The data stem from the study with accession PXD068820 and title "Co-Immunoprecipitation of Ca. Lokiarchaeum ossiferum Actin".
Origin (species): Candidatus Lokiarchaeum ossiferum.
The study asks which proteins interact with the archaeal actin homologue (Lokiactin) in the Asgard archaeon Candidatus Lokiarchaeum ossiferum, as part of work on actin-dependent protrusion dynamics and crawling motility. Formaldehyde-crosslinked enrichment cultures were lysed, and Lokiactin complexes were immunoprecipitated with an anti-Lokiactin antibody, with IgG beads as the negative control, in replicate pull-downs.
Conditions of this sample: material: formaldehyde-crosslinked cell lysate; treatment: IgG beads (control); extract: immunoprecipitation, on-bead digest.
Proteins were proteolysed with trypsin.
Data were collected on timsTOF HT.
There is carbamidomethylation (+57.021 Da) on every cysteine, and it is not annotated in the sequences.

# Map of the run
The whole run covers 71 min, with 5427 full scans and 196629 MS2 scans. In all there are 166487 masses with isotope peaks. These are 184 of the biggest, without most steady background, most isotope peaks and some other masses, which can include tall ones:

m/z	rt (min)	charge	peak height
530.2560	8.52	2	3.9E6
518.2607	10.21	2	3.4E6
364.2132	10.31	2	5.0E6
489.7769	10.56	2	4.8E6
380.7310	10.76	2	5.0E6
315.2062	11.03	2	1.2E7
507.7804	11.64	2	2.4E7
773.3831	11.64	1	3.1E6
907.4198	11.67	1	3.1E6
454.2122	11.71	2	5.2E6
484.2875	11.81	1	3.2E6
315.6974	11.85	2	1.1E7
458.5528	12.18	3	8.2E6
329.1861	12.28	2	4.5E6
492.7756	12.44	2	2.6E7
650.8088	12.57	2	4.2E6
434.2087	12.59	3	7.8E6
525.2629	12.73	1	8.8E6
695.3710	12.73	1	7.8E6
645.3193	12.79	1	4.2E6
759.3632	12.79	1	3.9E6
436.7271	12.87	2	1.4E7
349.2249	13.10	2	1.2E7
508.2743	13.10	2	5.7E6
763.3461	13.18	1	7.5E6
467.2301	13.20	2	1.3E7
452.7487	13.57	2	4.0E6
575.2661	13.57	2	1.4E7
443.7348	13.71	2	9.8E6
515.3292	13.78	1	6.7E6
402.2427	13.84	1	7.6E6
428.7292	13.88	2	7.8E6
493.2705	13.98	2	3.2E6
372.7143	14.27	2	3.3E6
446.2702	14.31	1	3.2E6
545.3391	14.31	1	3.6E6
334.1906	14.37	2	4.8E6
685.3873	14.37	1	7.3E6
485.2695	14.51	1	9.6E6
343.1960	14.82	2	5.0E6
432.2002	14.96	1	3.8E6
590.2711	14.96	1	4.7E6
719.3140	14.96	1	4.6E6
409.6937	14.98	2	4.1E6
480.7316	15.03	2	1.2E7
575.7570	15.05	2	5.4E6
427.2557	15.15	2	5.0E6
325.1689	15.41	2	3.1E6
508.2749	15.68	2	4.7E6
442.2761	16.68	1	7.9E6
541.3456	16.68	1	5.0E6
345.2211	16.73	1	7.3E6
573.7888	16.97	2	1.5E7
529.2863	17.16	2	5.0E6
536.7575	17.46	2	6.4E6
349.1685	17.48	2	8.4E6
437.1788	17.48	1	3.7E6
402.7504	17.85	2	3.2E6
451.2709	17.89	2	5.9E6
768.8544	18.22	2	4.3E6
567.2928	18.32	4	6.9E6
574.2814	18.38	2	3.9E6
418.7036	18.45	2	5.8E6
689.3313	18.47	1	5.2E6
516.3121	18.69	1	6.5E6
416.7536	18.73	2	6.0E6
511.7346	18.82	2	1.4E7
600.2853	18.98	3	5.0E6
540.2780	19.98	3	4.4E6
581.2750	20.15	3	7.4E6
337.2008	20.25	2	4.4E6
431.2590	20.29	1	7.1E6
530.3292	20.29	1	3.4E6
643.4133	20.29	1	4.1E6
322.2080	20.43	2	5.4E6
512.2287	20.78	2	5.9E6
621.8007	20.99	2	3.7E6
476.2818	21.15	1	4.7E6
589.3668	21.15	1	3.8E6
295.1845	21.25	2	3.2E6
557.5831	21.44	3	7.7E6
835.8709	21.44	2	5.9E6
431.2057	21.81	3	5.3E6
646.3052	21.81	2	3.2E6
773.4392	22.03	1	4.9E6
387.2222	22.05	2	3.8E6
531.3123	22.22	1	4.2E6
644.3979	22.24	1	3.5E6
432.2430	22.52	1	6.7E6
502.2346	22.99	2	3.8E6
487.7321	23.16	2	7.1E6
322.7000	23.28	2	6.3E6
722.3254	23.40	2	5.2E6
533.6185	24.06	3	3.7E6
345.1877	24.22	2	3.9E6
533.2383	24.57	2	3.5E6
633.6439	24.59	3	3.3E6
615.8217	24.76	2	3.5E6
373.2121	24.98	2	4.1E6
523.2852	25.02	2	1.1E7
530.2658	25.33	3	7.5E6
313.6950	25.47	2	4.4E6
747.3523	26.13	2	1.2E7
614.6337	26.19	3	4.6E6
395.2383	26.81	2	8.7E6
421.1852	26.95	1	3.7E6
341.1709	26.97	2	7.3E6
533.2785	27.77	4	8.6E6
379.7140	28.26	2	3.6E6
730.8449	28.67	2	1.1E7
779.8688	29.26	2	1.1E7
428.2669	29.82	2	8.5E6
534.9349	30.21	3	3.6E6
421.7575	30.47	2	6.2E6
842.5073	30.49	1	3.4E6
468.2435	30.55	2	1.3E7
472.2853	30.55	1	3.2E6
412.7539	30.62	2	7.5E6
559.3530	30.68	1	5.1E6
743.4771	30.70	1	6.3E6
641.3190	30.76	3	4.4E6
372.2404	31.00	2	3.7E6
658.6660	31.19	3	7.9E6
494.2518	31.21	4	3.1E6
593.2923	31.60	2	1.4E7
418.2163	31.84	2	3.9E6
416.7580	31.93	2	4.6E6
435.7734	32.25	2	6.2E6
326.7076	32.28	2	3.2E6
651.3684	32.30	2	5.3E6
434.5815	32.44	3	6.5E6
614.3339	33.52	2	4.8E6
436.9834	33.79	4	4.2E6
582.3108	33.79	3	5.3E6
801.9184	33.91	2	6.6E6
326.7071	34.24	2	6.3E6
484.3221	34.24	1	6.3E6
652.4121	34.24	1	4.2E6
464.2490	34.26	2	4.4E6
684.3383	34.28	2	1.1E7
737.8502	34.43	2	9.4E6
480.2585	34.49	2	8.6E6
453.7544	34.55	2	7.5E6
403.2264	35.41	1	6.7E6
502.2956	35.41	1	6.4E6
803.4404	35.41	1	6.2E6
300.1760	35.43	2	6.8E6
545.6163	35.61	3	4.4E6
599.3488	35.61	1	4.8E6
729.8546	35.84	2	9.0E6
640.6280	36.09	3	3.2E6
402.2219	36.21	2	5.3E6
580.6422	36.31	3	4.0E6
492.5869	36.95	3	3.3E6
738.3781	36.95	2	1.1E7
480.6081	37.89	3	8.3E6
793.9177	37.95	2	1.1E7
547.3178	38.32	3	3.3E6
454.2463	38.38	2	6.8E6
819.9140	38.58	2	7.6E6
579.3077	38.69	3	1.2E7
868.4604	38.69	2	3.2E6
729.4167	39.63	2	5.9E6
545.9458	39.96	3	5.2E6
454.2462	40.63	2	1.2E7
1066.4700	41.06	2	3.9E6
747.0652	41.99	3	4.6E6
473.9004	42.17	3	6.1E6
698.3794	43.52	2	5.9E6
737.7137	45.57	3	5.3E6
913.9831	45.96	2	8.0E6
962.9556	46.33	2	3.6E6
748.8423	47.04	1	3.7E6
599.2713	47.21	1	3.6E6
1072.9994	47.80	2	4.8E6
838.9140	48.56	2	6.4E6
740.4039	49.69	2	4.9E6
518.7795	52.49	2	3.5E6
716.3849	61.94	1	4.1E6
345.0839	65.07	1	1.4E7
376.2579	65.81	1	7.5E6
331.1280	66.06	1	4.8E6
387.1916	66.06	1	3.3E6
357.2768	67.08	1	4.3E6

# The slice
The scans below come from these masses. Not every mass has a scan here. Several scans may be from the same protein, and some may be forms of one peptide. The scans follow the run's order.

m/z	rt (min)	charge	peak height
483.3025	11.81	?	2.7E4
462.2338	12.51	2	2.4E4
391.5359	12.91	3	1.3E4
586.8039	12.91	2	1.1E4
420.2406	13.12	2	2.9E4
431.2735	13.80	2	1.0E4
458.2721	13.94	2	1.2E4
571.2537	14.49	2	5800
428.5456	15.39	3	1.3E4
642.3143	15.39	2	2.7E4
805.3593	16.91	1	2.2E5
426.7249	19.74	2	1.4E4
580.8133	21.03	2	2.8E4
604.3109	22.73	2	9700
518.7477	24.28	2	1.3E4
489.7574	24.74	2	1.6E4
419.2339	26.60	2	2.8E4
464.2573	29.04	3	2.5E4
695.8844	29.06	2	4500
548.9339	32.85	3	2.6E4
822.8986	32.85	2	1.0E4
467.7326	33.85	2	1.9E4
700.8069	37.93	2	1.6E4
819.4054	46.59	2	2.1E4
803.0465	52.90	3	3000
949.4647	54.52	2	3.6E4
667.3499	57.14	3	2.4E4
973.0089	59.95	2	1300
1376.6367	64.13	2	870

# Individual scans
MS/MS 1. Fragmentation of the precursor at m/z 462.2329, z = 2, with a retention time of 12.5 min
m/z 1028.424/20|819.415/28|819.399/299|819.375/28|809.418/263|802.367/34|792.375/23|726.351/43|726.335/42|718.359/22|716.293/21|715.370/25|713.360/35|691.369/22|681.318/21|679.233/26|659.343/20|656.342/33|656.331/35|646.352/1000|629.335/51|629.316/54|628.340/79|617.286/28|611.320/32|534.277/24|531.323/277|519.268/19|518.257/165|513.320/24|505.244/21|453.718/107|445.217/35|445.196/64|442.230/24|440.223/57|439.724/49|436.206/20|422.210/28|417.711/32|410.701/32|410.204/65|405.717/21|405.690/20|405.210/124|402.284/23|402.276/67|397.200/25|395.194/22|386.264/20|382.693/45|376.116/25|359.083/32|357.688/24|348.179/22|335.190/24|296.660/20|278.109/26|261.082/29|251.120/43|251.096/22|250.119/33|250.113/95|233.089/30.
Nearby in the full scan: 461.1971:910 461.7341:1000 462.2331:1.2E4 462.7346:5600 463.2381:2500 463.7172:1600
Best match: NYDEVRK (confidence 95%)
Ions assigned: a2 250.119, b2 278.109, b3-NH3 376.116, y3 402.284, y6^2+ 405.210, p-NH3^2+ 453.718, y4-H2O 513.320, y4 531.323, y5-H2O 628.340, y5-NH3 629.316, y5 646.352, y6-NH3 792.375, y6 809.418

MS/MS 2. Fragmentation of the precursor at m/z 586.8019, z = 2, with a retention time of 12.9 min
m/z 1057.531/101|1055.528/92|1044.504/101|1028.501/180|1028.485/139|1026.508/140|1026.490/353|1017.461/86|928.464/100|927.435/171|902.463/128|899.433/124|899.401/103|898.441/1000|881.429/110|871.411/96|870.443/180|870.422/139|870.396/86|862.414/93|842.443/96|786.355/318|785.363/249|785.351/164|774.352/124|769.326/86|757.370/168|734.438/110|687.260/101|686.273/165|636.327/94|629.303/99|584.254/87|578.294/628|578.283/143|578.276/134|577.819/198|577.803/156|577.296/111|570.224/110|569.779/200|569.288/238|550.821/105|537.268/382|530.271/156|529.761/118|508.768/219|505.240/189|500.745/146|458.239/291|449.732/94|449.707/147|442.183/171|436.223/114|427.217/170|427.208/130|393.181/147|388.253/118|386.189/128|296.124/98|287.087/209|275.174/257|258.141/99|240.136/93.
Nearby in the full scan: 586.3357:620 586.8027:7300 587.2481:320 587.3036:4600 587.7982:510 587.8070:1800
Best match: VGNDRNELQK (confidence 98%)
Ions assigned: y2-NH3 258.141, y2 275.174, y3 388.253, b7^2+ 393.181, b9-NH3^2+ 505.240, y8^2+ 508.768, y9^2+ 537.268, p-H2O^2+ 577.803, p-NH3^2+ 578.294, b7 785.351, a8 870.443, b8 898.441, y7 902.463, b9 1026.490, y9-H2O 1055.528

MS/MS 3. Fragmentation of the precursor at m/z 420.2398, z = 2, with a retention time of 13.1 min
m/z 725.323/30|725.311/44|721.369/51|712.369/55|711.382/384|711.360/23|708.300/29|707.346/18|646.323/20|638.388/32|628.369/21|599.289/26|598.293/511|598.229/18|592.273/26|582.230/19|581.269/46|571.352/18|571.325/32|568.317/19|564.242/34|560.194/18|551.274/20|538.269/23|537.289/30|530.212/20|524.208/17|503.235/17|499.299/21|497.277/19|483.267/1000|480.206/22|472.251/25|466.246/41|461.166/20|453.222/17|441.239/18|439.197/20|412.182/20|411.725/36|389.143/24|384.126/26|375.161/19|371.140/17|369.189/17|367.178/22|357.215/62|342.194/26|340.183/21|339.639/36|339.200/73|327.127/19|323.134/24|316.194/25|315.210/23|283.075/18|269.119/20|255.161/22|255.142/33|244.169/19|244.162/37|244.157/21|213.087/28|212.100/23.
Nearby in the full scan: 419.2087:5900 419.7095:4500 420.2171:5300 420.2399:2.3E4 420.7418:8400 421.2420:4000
Best match: KLDPNPR (confidence 98%)
Ions assigned: internal-DP 213.087, y2-NH3 255.142, b3-H2O 339.200, b3-NH3 340.183, b3 357.215, y3-NH3 369.189, p-NH3^2+ 411.725, y4-NH3 466.246, y4 483.267, b5-NH3 551.274, b5 568.317, y5-NH3 581.269, y5 598.293, y6 711.382

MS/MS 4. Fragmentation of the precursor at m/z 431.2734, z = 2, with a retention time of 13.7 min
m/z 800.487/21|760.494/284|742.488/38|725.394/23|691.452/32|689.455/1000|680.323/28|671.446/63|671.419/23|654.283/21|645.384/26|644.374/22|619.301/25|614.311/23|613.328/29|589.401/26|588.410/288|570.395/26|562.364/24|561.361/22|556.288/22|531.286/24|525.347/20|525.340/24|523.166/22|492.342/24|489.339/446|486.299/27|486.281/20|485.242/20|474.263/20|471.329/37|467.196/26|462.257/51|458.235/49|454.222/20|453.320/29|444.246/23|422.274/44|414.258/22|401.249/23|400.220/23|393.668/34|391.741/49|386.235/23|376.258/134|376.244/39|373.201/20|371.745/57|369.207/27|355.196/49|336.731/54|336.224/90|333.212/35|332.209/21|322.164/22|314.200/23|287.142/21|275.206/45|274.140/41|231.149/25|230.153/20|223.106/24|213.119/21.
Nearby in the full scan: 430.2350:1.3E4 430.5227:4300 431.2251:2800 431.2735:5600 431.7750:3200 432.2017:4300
Best match: TATVLTKK (confidence 99%)
Ions assigned: internal-TK 230.153, b3 274.140, y2 275.206, y6-H2O^2+ 336.224, b4-H2O 355.196, y7-H2O^2+ 371.745, y3 376.258, p-H2O^2+ 422.274, y4-H2O 471.329, b5 486.299, y4 489.339, y5-H2O 570.395, y5 588.410, y6-H2O 671.446, y6 689.455, y7-H2O 742.488, y7 760.494

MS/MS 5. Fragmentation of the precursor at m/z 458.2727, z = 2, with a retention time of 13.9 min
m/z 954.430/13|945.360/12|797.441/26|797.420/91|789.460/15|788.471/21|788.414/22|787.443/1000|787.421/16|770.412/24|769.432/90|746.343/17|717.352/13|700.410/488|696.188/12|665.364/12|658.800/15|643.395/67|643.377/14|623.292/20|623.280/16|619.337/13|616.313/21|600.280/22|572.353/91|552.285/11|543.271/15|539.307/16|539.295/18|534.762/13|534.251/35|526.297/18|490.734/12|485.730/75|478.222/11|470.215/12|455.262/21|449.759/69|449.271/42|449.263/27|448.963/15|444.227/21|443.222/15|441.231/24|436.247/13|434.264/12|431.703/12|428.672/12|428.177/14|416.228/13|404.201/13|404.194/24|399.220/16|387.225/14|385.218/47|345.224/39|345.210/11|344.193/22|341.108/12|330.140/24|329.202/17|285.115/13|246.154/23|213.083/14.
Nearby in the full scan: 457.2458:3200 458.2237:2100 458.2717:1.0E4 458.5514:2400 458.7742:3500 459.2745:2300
Best match: KSGANIVAR (confidence 99%)
Ions assigned: y2 246.154, internal-SGAN 330.140, b4 344.193, y3 345.224, y8-H2O^2+ 385.218, p-H2O^2+ 449.271, p-NH3^2+ 449.759, y5 572.353, y6 643.395, y7 700.410, y8-H2O 769.432, y8-NH3 770.412, y8 787.443

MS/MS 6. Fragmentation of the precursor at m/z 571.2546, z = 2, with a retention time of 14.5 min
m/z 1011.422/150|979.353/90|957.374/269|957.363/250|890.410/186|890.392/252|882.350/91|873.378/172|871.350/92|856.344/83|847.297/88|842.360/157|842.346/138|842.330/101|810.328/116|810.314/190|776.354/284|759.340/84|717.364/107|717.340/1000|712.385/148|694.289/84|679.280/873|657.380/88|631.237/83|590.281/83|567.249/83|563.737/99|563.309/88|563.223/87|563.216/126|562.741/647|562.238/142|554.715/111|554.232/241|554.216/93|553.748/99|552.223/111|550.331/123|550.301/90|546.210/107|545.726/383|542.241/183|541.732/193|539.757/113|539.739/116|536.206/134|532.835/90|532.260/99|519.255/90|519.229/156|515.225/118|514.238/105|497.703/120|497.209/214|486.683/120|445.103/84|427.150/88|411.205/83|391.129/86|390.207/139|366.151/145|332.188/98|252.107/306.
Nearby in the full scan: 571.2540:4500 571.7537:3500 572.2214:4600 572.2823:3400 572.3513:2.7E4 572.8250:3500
Best match: NHNWEEANK (confidence 99%)
Ions assigned: b2 252.107, y3 332.188, b3 366.151, y8^2+ 514.238, b4 552.223, p-NH3^2+ 562.741, y5 590.281, y6-NH3 759.340, y6 776.354, b6 810.314, y7-NH3 873.378, y7 890.392

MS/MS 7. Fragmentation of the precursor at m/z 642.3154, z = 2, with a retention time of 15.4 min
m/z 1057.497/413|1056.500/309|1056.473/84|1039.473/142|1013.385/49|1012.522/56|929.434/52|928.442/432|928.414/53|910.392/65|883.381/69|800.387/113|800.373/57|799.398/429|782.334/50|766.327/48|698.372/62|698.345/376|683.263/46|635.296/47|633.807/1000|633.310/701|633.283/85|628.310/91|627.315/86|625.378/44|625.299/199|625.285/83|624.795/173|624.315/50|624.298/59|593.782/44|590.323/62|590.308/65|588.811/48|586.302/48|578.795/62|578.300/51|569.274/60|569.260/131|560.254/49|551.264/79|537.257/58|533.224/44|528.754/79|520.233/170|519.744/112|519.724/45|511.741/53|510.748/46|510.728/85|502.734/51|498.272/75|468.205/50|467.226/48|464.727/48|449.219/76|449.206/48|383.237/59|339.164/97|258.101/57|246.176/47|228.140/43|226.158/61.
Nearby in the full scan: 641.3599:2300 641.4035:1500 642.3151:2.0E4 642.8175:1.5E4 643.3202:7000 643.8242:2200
Best match: QVQETAEDHVK (confidence 99%)
Ions assigned: b3-NH3 339.164, y3 383.237, y8^2+ 464.727, b4-H2O 467.226, b4-NH3 468.205, y4 498.272, b9-H2O^2+ 510.728, b9^2+ 519.724, y9-H2O^2+ 519.744, y9-NH3^2+ 520.233, y9^2+ 528.754, b10-H2O^2+ 560.254, b10^2+ 569.260, y10-H2O^2+ 569.274, y5 627.315, p-H2O^2+ 633.310, p-NH3^2+ 633.807, y6 698.345, y7 799.398, b8-H2O 883.381, y8 928.442, y9-NH3 1039.473, y9 1056.500

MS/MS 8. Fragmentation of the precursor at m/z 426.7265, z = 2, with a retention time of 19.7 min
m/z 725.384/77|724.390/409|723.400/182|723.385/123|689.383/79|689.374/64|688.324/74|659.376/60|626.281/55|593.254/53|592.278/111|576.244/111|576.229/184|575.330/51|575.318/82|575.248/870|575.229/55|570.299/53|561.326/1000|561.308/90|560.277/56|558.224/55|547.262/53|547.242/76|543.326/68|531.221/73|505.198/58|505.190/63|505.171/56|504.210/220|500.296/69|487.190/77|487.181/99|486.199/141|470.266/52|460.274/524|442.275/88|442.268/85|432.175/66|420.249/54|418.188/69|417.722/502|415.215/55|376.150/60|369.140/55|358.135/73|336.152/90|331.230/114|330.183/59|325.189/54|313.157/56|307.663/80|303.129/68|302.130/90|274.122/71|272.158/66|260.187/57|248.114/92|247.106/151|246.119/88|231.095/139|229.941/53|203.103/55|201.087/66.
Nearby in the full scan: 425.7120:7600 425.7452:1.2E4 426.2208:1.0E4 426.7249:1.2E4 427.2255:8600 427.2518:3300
Best match: QYTEAIK (confidence 98%)
Ions assigned: internal-EA 201.087, internal-TE-CO 203.103, internal-TE 231.095, y5-H2O^2+ 272.158, b2-H2O 274.122, y3 331.230, b3-NH3 376.150, internal-TEAI 415.215, p-H2O^2+ 417.722, y4-H2O 442.268, y4 460.274, b4-H2O 504.210, b4-NH3 505.190, y5 561.326, b5-H2O 575.248, b5-NH3 576.229, b5 593.254, b6-H2O 688.324, y6 724.390

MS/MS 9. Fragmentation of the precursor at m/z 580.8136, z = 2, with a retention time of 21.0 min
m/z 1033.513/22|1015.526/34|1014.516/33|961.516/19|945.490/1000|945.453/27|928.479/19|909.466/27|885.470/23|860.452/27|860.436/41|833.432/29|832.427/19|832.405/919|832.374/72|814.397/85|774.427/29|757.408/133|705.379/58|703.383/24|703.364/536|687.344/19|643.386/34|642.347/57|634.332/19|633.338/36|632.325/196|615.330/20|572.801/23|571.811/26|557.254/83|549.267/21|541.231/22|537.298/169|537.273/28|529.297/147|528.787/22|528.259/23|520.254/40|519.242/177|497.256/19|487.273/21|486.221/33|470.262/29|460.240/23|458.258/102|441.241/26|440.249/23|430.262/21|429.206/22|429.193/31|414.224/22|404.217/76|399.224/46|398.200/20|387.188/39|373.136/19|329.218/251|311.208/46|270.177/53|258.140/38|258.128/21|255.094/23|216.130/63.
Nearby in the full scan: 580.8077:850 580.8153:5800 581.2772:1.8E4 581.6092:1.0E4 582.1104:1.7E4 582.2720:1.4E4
Best match: SKIEALDQEK (confidence 99%)
Ions assigned: b3-H2O 311.208, b3 329.218, internal-DQE 373.136, y3-NH3 387.188, y3 404.217, b4-H2O 440.249, b4-NH3 441.241, b4 458.258, internal-LDQE 486.221, y4 519.242, y9-NH3^2+ 528.787, b5 529.297, y9^2+ 537.298, p-H2O^2+ 571.811, y5 632.325, y6 703.364, b7 757.408, y7-H2O 814.397, y7 832.405, b8 885.470, y8 945.490, b9 1014.516, b9 iso1 1015.526

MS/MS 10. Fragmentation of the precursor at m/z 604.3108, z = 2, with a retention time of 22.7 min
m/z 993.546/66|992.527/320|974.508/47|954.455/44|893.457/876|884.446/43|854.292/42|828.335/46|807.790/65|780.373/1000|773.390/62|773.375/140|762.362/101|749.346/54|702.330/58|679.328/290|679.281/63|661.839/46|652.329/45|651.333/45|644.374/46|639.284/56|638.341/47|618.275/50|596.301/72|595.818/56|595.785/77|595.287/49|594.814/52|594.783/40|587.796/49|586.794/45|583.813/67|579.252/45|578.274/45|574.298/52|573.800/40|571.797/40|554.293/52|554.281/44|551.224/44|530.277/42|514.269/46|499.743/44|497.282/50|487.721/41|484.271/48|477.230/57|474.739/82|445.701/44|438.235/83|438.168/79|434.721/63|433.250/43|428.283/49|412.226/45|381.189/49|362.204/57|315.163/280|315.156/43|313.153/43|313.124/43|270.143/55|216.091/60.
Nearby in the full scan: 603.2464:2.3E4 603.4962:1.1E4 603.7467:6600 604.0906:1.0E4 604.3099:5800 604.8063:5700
Best match: TNVLTSETSQK (confidence 90%)
Ions assigned: b3 315.163, y3 362.204, y6 679.328, y7-H2O 762.362, y7 780.373, y8 893.457, y9-H2O 974.508, y9 992.527

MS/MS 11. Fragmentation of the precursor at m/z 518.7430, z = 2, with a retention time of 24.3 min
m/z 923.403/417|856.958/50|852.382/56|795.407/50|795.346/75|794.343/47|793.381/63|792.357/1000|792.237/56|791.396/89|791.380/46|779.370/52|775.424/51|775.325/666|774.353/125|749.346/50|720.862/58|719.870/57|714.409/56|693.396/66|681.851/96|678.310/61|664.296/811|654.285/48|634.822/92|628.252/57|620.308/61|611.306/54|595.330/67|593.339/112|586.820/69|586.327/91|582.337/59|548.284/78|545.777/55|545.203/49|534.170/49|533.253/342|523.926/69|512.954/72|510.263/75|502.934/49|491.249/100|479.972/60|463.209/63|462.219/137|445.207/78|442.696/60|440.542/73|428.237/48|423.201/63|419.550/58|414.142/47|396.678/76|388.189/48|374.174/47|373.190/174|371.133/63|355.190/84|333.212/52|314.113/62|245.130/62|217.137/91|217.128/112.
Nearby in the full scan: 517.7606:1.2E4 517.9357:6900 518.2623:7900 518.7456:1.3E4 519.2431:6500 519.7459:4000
Best match: LMQMAGEEK (confidence 99%)
Ions assigned: a2 217.137, b2 245.130, b3 373.190, y7^2+ 396.678, y4 462.219, y5 533.253, y6 664.296, y7-H2O 774.353, y7-NH3 775.325, y7 792.357, y8 923.403

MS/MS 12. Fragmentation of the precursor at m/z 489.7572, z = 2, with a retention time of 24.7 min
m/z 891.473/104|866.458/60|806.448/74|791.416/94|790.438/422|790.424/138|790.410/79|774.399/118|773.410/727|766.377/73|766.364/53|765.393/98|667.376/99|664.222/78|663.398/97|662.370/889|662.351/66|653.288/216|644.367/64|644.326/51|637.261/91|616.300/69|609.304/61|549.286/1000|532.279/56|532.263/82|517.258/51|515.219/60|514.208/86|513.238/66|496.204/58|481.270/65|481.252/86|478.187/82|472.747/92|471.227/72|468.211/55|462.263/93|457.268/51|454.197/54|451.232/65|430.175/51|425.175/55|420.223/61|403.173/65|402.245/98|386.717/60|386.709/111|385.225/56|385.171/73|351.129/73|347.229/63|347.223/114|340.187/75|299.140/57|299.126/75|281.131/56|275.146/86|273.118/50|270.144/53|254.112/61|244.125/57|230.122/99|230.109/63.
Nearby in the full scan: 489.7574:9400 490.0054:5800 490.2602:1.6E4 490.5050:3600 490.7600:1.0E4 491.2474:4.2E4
Best match: STQLSDSLK (confidence 99%)
Ions assigned: y5^2+ 275.146, y3 347.229, y7-H2O^2+ 386.717, b5 517.258, y5-NH3 532.263, y5 549.286, y6 662.370, y7 790.424, y8 891.473

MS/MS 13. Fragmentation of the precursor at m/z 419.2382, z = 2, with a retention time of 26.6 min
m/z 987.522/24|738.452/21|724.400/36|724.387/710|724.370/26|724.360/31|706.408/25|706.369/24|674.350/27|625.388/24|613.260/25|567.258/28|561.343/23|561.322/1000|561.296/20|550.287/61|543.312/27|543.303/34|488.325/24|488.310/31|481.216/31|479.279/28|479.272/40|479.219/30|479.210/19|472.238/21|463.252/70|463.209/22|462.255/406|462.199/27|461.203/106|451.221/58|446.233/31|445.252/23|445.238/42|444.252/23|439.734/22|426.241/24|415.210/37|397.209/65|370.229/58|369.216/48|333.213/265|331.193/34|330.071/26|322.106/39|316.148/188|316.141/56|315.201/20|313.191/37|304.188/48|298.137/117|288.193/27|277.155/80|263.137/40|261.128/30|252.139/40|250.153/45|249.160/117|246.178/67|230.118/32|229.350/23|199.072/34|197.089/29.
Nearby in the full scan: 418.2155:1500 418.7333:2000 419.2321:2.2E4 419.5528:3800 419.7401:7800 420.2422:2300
Best match: LYVESVK (confidence 95%)
Ions assigned: y2 246.178, a2 249.160, internal-YV 263.137, b2 277.155, internal-VES-H2O 298.137, y3-H2O 315.201, internal-VES 316.148, y3 333.213, y4 462.255, internal-YVES 479.210, y5-H2O 543.312, y5 561.322, y6-H2O 706.369, y6 724.387

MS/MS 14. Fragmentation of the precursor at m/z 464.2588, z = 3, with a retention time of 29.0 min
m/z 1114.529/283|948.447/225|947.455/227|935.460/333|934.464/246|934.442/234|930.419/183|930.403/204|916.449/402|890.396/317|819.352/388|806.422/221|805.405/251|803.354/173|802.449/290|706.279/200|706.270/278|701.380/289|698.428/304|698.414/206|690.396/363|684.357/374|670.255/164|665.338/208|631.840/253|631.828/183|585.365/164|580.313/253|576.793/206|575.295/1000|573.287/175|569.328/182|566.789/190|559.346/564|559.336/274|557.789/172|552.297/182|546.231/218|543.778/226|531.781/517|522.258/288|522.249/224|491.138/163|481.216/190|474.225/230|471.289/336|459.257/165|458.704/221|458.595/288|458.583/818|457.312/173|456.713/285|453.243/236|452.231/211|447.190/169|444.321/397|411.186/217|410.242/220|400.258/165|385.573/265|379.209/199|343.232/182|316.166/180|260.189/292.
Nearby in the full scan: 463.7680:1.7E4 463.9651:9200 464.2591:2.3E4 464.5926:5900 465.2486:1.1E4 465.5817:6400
Best match: KISKEDMDLAIK (confidence 99%)
Ions assigned: y4 444.321, b4 457.312, p-NH3^3+ 458.583, b8^2+ 474.225, b9-NH3^2+ 522.258, y9^2+ 531.781, y5 559.346, y10-NH3^2+ 566.789, b5-NH3 569.328, y10^2+ 575.295, y11^2+ 631.840, b6-NH3 684.357, y6 690.396, b6 701.380, y7 805.405, y8-H2O 916.449, b8-NH3 930.419, y8 934.464, b8 947.455, b10-NH3 1114.529

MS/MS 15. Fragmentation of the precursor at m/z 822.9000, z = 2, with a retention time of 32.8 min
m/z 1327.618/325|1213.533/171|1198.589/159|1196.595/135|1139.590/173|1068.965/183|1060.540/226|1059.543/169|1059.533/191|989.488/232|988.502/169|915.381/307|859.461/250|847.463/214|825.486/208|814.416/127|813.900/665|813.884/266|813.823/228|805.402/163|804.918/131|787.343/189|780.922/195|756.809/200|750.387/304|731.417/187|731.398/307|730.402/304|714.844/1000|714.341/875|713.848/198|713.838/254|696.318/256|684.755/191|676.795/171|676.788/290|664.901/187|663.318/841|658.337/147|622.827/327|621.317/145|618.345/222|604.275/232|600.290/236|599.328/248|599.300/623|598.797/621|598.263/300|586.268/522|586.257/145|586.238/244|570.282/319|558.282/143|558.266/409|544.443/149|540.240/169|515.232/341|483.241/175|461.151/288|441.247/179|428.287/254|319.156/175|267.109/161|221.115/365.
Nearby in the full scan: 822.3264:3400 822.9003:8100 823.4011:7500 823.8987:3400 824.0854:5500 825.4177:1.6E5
Best match: AFTEHAEEINALGDK (confidence 99%)
Ions assigned: y3 319.156, a5 558.266, b5 586.257, b11-H2O^2+ 598.263, y11^2+ 598.797, y11^2+ iso1 599.300, y6-NH3 600.290, y12^2+ 663.318, y13^2+ 713.848, y7 730.402, p-H2O^2+ 813.884, y8 859.461, b8 915.381, y9 988.502, y10 1059.533, y10 iso1 1060.540, y11 1196.595, b11 1213.533

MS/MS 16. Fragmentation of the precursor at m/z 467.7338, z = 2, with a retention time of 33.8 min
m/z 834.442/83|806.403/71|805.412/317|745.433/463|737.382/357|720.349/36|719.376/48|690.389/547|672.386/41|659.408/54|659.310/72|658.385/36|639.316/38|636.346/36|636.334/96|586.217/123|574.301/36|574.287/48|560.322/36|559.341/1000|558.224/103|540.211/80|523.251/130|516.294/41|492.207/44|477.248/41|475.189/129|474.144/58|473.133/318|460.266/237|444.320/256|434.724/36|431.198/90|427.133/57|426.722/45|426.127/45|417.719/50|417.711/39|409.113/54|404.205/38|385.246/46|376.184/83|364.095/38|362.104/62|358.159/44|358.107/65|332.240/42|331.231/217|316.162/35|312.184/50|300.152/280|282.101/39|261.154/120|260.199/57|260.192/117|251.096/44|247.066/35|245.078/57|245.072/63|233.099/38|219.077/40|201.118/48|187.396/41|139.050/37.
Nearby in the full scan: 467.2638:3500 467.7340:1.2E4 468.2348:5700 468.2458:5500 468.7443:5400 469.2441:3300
Against scan 14, the neutral mass is about 456.30 Da lighter. Recurring here: that scan's y4, y5, y6 and y7. Moved by the same mass: scan 14's b6 to 245.078 (b2 here).
Best match: EDMDLAIK (confidence 99%)
Ions assigned: b2 245.078, y2 260.199, y3 331.231, b3-H2O 358.107, internal-DMD 362.104, internal-MDLA 431.198, y4 444.320, b4-H2O 473.133, internal-DMDL 475.189, y5 559.341, b5-H2O 586.217, y6-H2O 672.386, y6 690.389, y7 805.412

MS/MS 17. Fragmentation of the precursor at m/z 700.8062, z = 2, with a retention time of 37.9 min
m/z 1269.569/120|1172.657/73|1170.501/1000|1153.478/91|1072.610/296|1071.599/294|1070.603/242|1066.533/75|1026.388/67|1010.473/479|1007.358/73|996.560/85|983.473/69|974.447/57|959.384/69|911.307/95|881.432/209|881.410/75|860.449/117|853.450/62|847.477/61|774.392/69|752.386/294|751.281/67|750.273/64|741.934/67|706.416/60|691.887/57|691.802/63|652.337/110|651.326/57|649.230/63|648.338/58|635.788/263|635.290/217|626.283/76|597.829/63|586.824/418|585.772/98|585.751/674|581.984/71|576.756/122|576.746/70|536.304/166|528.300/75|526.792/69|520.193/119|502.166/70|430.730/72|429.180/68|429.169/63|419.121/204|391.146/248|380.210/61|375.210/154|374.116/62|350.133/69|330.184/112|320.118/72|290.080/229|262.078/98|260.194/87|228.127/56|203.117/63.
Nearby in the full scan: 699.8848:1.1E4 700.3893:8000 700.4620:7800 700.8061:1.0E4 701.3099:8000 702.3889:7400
Best match: MVCEETFEDIK (confidence 99%)
Ions assigned: a2 203.117, y2 260.194, internal-CE 290.080, b3 391.146, internal-CEE 419.121, b4 520.193, y9-H2O^2+ 576.746, y9^2+ 585.751, y10-H2O^2+ 626.283, y10^2+ 635.290, y10^2+ iso1 635.788, b5 649.230, y5 651.326, p-H2O^2+ 691.802, b6 750.273, y6 752.386, y7 881.432, y8 1010.473, b8 1026.388, y9-NH3 1153.478, y9 1170.501, y10 1269.569

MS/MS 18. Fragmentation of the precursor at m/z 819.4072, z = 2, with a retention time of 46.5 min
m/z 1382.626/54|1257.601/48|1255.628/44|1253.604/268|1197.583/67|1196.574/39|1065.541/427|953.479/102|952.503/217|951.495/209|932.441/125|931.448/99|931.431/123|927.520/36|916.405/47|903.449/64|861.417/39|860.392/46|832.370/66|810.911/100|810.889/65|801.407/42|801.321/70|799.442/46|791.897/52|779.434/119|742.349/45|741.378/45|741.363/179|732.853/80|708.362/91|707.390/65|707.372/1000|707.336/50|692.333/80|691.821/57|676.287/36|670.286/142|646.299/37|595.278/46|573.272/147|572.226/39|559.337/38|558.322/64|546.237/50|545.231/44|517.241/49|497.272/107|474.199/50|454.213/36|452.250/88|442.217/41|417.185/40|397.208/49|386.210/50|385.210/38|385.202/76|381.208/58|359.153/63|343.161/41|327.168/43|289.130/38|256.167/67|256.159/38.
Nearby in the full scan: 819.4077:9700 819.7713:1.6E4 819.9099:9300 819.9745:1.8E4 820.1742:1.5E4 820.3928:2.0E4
Best match: GVVEGMNMLPSAAYAK (confidence 99%)
Ions assigned: b3 256.167, internal-PSAA 327.168, y3 381.208, b4 385.210, y4 452.250, b6 573.272, b7-NH3 670.286, y13^2+ 691.821, y7 707.372, y14-NH3^2+ 732.853, y14^2+ 741.363, b8-NH3 801.321, p-NH3^2+ 810.889, a9 903.449, b9 931.431, b9 iso1 932.441, y9 951.495, y9 iso1 952.503, y10 1065.541, y11 1196.574, y12 1253.604, b13 1257.601, y13 1382.626

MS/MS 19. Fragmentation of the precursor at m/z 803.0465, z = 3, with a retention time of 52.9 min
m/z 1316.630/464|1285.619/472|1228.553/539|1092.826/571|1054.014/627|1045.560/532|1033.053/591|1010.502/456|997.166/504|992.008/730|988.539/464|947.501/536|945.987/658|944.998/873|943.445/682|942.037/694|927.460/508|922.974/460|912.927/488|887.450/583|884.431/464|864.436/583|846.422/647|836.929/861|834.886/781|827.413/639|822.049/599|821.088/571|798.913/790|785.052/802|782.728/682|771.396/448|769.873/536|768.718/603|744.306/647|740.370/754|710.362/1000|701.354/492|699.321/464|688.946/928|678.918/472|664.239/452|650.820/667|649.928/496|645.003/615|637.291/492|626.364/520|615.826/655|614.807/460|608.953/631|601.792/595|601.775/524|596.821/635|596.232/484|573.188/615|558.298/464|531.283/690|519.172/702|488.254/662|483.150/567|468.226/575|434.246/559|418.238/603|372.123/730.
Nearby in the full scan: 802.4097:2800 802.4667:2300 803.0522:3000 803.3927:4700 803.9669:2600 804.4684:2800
Best match: EMEESLFNLSKDPDLQNLER (confidence 60%)
Ions assigned: b3-H2O 372.123, b4 519.172, y4 531.283, y13^2+ 771.396, y7 887.450, y16^2+ 944.998

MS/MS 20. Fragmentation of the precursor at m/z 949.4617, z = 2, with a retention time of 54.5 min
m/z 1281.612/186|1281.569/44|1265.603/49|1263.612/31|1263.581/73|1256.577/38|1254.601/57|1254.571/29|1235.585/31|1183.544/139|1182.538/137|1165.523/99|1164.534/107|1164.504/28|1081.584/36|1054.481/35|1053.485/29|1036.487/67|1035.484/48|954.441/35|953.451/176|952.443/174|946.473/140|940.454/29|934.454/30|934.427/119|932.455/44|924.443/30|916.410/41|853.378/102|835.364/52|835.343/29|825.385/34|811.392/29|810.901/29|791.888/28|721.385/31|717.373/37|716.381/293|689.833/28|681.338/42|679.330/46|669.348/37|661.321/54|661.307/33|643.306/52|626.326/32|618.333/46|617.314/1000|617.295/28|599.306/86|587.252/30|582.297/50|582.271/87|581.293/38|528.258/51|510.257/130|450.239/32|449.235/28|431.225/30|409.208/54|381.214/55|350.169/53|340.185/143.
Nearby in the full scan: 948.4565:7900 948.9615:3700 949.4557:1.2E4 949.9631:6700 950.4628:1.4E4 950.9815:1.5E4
Best match: DLVDSISDAGATAVFCQK via the M+1 peak (confidence 65%)
Ions assigned: y4 582.271, y5 681.338, b9 916.410, y8 924.443, p-NH3^2+ 940.454, y10-NH3 1035.484, y10-NH3 iso1 1036.487, y12 1254.571

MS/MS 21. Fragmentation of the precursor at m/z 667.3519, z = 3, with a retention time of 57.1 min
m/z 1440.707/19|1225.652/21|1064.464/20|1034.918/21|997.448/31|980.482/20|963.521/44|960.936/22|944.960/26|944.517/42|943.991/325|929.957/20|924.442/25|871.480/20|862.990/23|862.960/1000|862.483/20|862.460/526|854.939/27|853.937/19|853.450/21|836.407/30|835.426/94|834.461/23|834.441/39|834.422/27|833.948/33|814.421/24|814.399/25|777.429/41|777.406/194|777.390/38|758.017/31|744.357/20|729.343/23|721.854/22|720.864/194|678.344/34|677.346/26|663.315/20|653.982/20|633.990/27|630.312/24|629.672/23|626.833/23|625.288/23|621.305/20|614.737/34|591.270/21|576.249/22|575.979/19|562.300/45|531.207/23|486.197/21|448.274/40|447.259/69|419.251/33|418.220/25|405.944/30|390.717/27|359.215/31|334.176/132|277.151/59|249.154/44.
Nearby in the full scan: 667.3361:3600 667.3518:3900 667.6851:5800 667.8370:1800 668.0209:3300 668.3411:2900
Best match: IYGILSENFKPEYWIK (confidence 99%)
Ions assigned: b2 277.151, b3 334.176, y6^2+ 418.220, b4 447.259, internal-PEYW 576.249, y10^2+ 677.346, y11^2+ 720.864, y12^2+ 777.406, y13^2+ 833.948, y6 835.426, y14-H2O^2+ 853.450, y14-NH3^2+ 853.937, y14^2+ 862.460, y14^2+ iso1 862.960, y15^2+ 943.991, y7 963.521, y11 1440.707

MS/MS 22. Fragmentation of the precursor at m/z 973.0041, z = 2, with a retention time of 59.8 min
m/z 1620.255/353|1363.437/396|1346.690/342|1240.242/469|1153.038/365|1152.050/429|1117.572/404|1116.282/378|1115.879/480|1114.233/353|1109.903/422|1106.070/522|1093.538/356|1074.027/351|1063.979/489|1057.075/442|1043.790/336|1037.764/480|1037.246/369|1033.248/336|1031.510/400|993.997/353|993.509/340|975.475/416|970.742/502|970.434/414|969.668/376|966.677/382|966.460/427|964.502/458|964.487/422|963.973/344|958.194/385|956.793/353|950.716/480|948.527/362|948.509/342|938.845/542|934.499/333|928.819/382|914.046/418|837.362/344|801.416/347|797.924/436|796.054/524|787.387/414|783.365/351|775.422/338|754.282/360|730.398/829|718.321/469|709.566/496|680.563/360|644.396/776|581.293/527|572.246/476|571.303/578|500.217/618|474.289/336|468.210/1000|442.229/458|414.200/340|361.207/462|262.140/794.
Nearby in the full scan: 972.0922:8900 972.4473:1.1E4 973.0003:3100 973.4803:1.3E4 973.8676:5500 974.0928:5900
Best match: EGEGLINSQMIEGIIVDK (confidence 90%)
Ions assigned: y2 262.140, y3 361.207, b5-H2O 468.210, y4 474.289, b6-H2O 581.293, y6 644.396, y13^2+ 730.398, b8-NH3 783.365, p-NH3^2+ 964.487, y12 1346.690

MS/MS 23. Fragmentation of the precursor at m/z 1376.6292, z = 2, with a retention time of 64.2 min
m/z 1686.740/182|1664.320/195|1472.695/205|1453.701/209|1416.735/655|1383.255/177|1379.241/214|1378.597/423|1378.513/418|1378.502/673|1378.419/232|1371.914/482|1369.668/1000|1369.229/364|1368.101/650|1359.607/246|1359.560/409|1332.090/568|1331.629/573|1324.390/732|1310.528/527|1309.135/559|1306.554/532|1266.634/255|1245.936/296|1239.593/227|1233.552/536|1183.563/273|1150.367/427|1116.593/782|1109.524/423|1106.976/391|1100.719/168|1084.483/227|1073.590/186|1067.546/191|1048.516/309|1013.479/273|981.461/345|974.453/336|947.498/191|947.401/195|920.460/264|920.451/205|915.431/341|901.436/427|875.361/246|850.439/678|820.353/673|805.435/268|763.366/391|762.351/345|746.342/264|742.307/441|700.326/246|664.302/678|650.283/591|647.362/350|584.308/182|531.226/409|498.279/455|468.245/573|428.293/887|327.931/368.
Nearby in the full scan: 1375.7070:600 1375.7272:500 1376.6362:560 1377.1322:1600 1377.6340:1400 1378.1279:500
Best match: VDTGYNIGVFLTDDCTMEEIGFQK (confidence 60%)
Ions assigned: b6 650.283, b7-NH3 746.342, b7 763.366, y7 850.439, b9-H2O 901.436, y8 981.461, b10-H2O 1048.516, p-NH3^2+ 1368.101, y14 1686.740

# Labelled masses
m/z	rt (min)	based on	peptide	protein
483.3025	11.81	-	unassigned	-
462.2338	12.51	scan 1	NYDEVRK	gatD
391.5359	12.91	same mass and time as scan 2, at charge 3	VGNDRNELQK	Uncharacterized protein (A0ABY6I0C3)
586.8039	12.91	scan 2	VGNDRNELQK	Uncharacterized protein (A0ABY6I0C3)
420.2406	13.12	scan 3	KLDPNPR	gatD
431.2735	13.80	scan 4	TATVLTKK	Archaeal histone A (A0ABY6HML1)
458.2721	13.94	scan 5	KSGANIVAR	Archaeal histone A (A0ABY6HML1)
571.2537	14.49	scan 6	NHNWEEANK	Tetratricopeptide repeat protein (A0ABY6HSM3)
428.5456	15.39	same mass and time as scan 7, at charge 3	QVQETAEDHVK	Tetratricopeptide repeat protein (A0ABY6HSM3)
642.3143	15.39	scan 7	QVQETAEDHVK	Tetratricopeptide repeat protein (A0ABY6HSM3)
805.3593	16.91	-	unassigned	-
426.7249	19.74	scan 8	QYTEAIK	Tetratricopeptide repeat protein (A0ABY6HSM3)
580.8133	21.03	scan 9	SKIEALDQEK	Uncharacterized protein (A0ABY6I0C3)
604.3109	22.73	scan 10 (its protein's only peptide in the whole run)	TNVLTSETSQK	Glycosyl hydrolase family 4 C-terminal domain-containing protein (A0ABY6HXC5) (rests on one peptide)
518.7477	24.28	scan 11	LMQMAGEEK	Tetratricopeptide repeat protein (A0ABY6HSM3)
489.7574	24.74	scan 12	STQLSDSLK	Uncharacterized protein (A0ABY6I0C3)
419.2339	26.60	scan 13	LYVESVK	Tetratricopeptide repeat protein (A0ABY6HSM3)
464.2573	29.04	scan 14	KISKEDMDLAIK	Archaeal histone A (A0ABY6HML1)
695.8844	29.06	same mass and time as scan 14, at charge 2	KISKEDMDLAIK	Archaeal histone A (A0ABY6HML1)
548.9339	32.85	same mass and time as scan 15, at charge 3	AFTEHAEEINALGDK	Tetratricopeptide repeat protein (A0ABY6HSM3)
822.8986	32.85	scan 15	AFTEHAEEINALGDK	Tetratricopeptide repeat protein (A0ABY6HSM3)
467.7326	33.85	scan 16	EDMDLAIK	Archaeal histone A (A0ABY6HML1)
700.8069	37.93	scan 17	MVCEETFEDIK	Uncharacterized protein (A0ABY6I0C3)
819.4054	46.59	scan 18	GVVEGMNMLPSAAYAK	gatD
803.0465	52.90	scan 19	EMEESLFNLSKDPDLQNLER (uncertain)	Uncharacterized protein (A0ABY6I0C3), if the peptide is right
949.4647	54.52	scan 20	DLVDSISDAGATAVFCQK via the M+1 peak (uncertain)	Thermosome subunit alpha (A0ABY6HSC2), if the peptide is right
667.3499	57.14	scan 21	IYGILSENFKPEYWIK	gatD
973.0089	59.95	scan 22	EGEGLINSQMIEGIIVDK	Thermosome subunit alpha (A0ABY6HSC2)
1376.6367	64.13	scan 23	VDTGYNIGVFLTDDCTMEEIGFQK (uncertain)	gatD, if the peptide is right

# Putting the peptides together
- Scans 1, 3, 18 and 21: 4 peptides of Glutamyl-tRNA(Gln) amidotransferase subunit D (gatD, A0ABY6HUC2). These scans cover residues 151-166, 398-413, 423-429 and 464-470 of its 475 residues. Scan 23 may belong here too.
- Scans 2, 9, 12 and 17: 4 peptides of Uncharacterized protein (NEF87_004556, A0ABY6I0C3). These scans cover residues 184-193, 230-238 and 392-412 of its 419 residues. Scan 19 may belong here too.
- Scans 4, 5, 14 and 16: 4 peptides of Archaeal histone A (NEF87_000915, A0ABY6HML1). These scans cover residues 19-27, 40-47 and 59-70 of its 72 residues.
- Scans 6, 7, 8, 11, 13 and 15: 6 peptides of Tetratricopeptide repeat protein (NEF87_002794, A0ABY6HSM3). These scans cover residues 24-46, 122-141 and 223-237 of its 445 residues.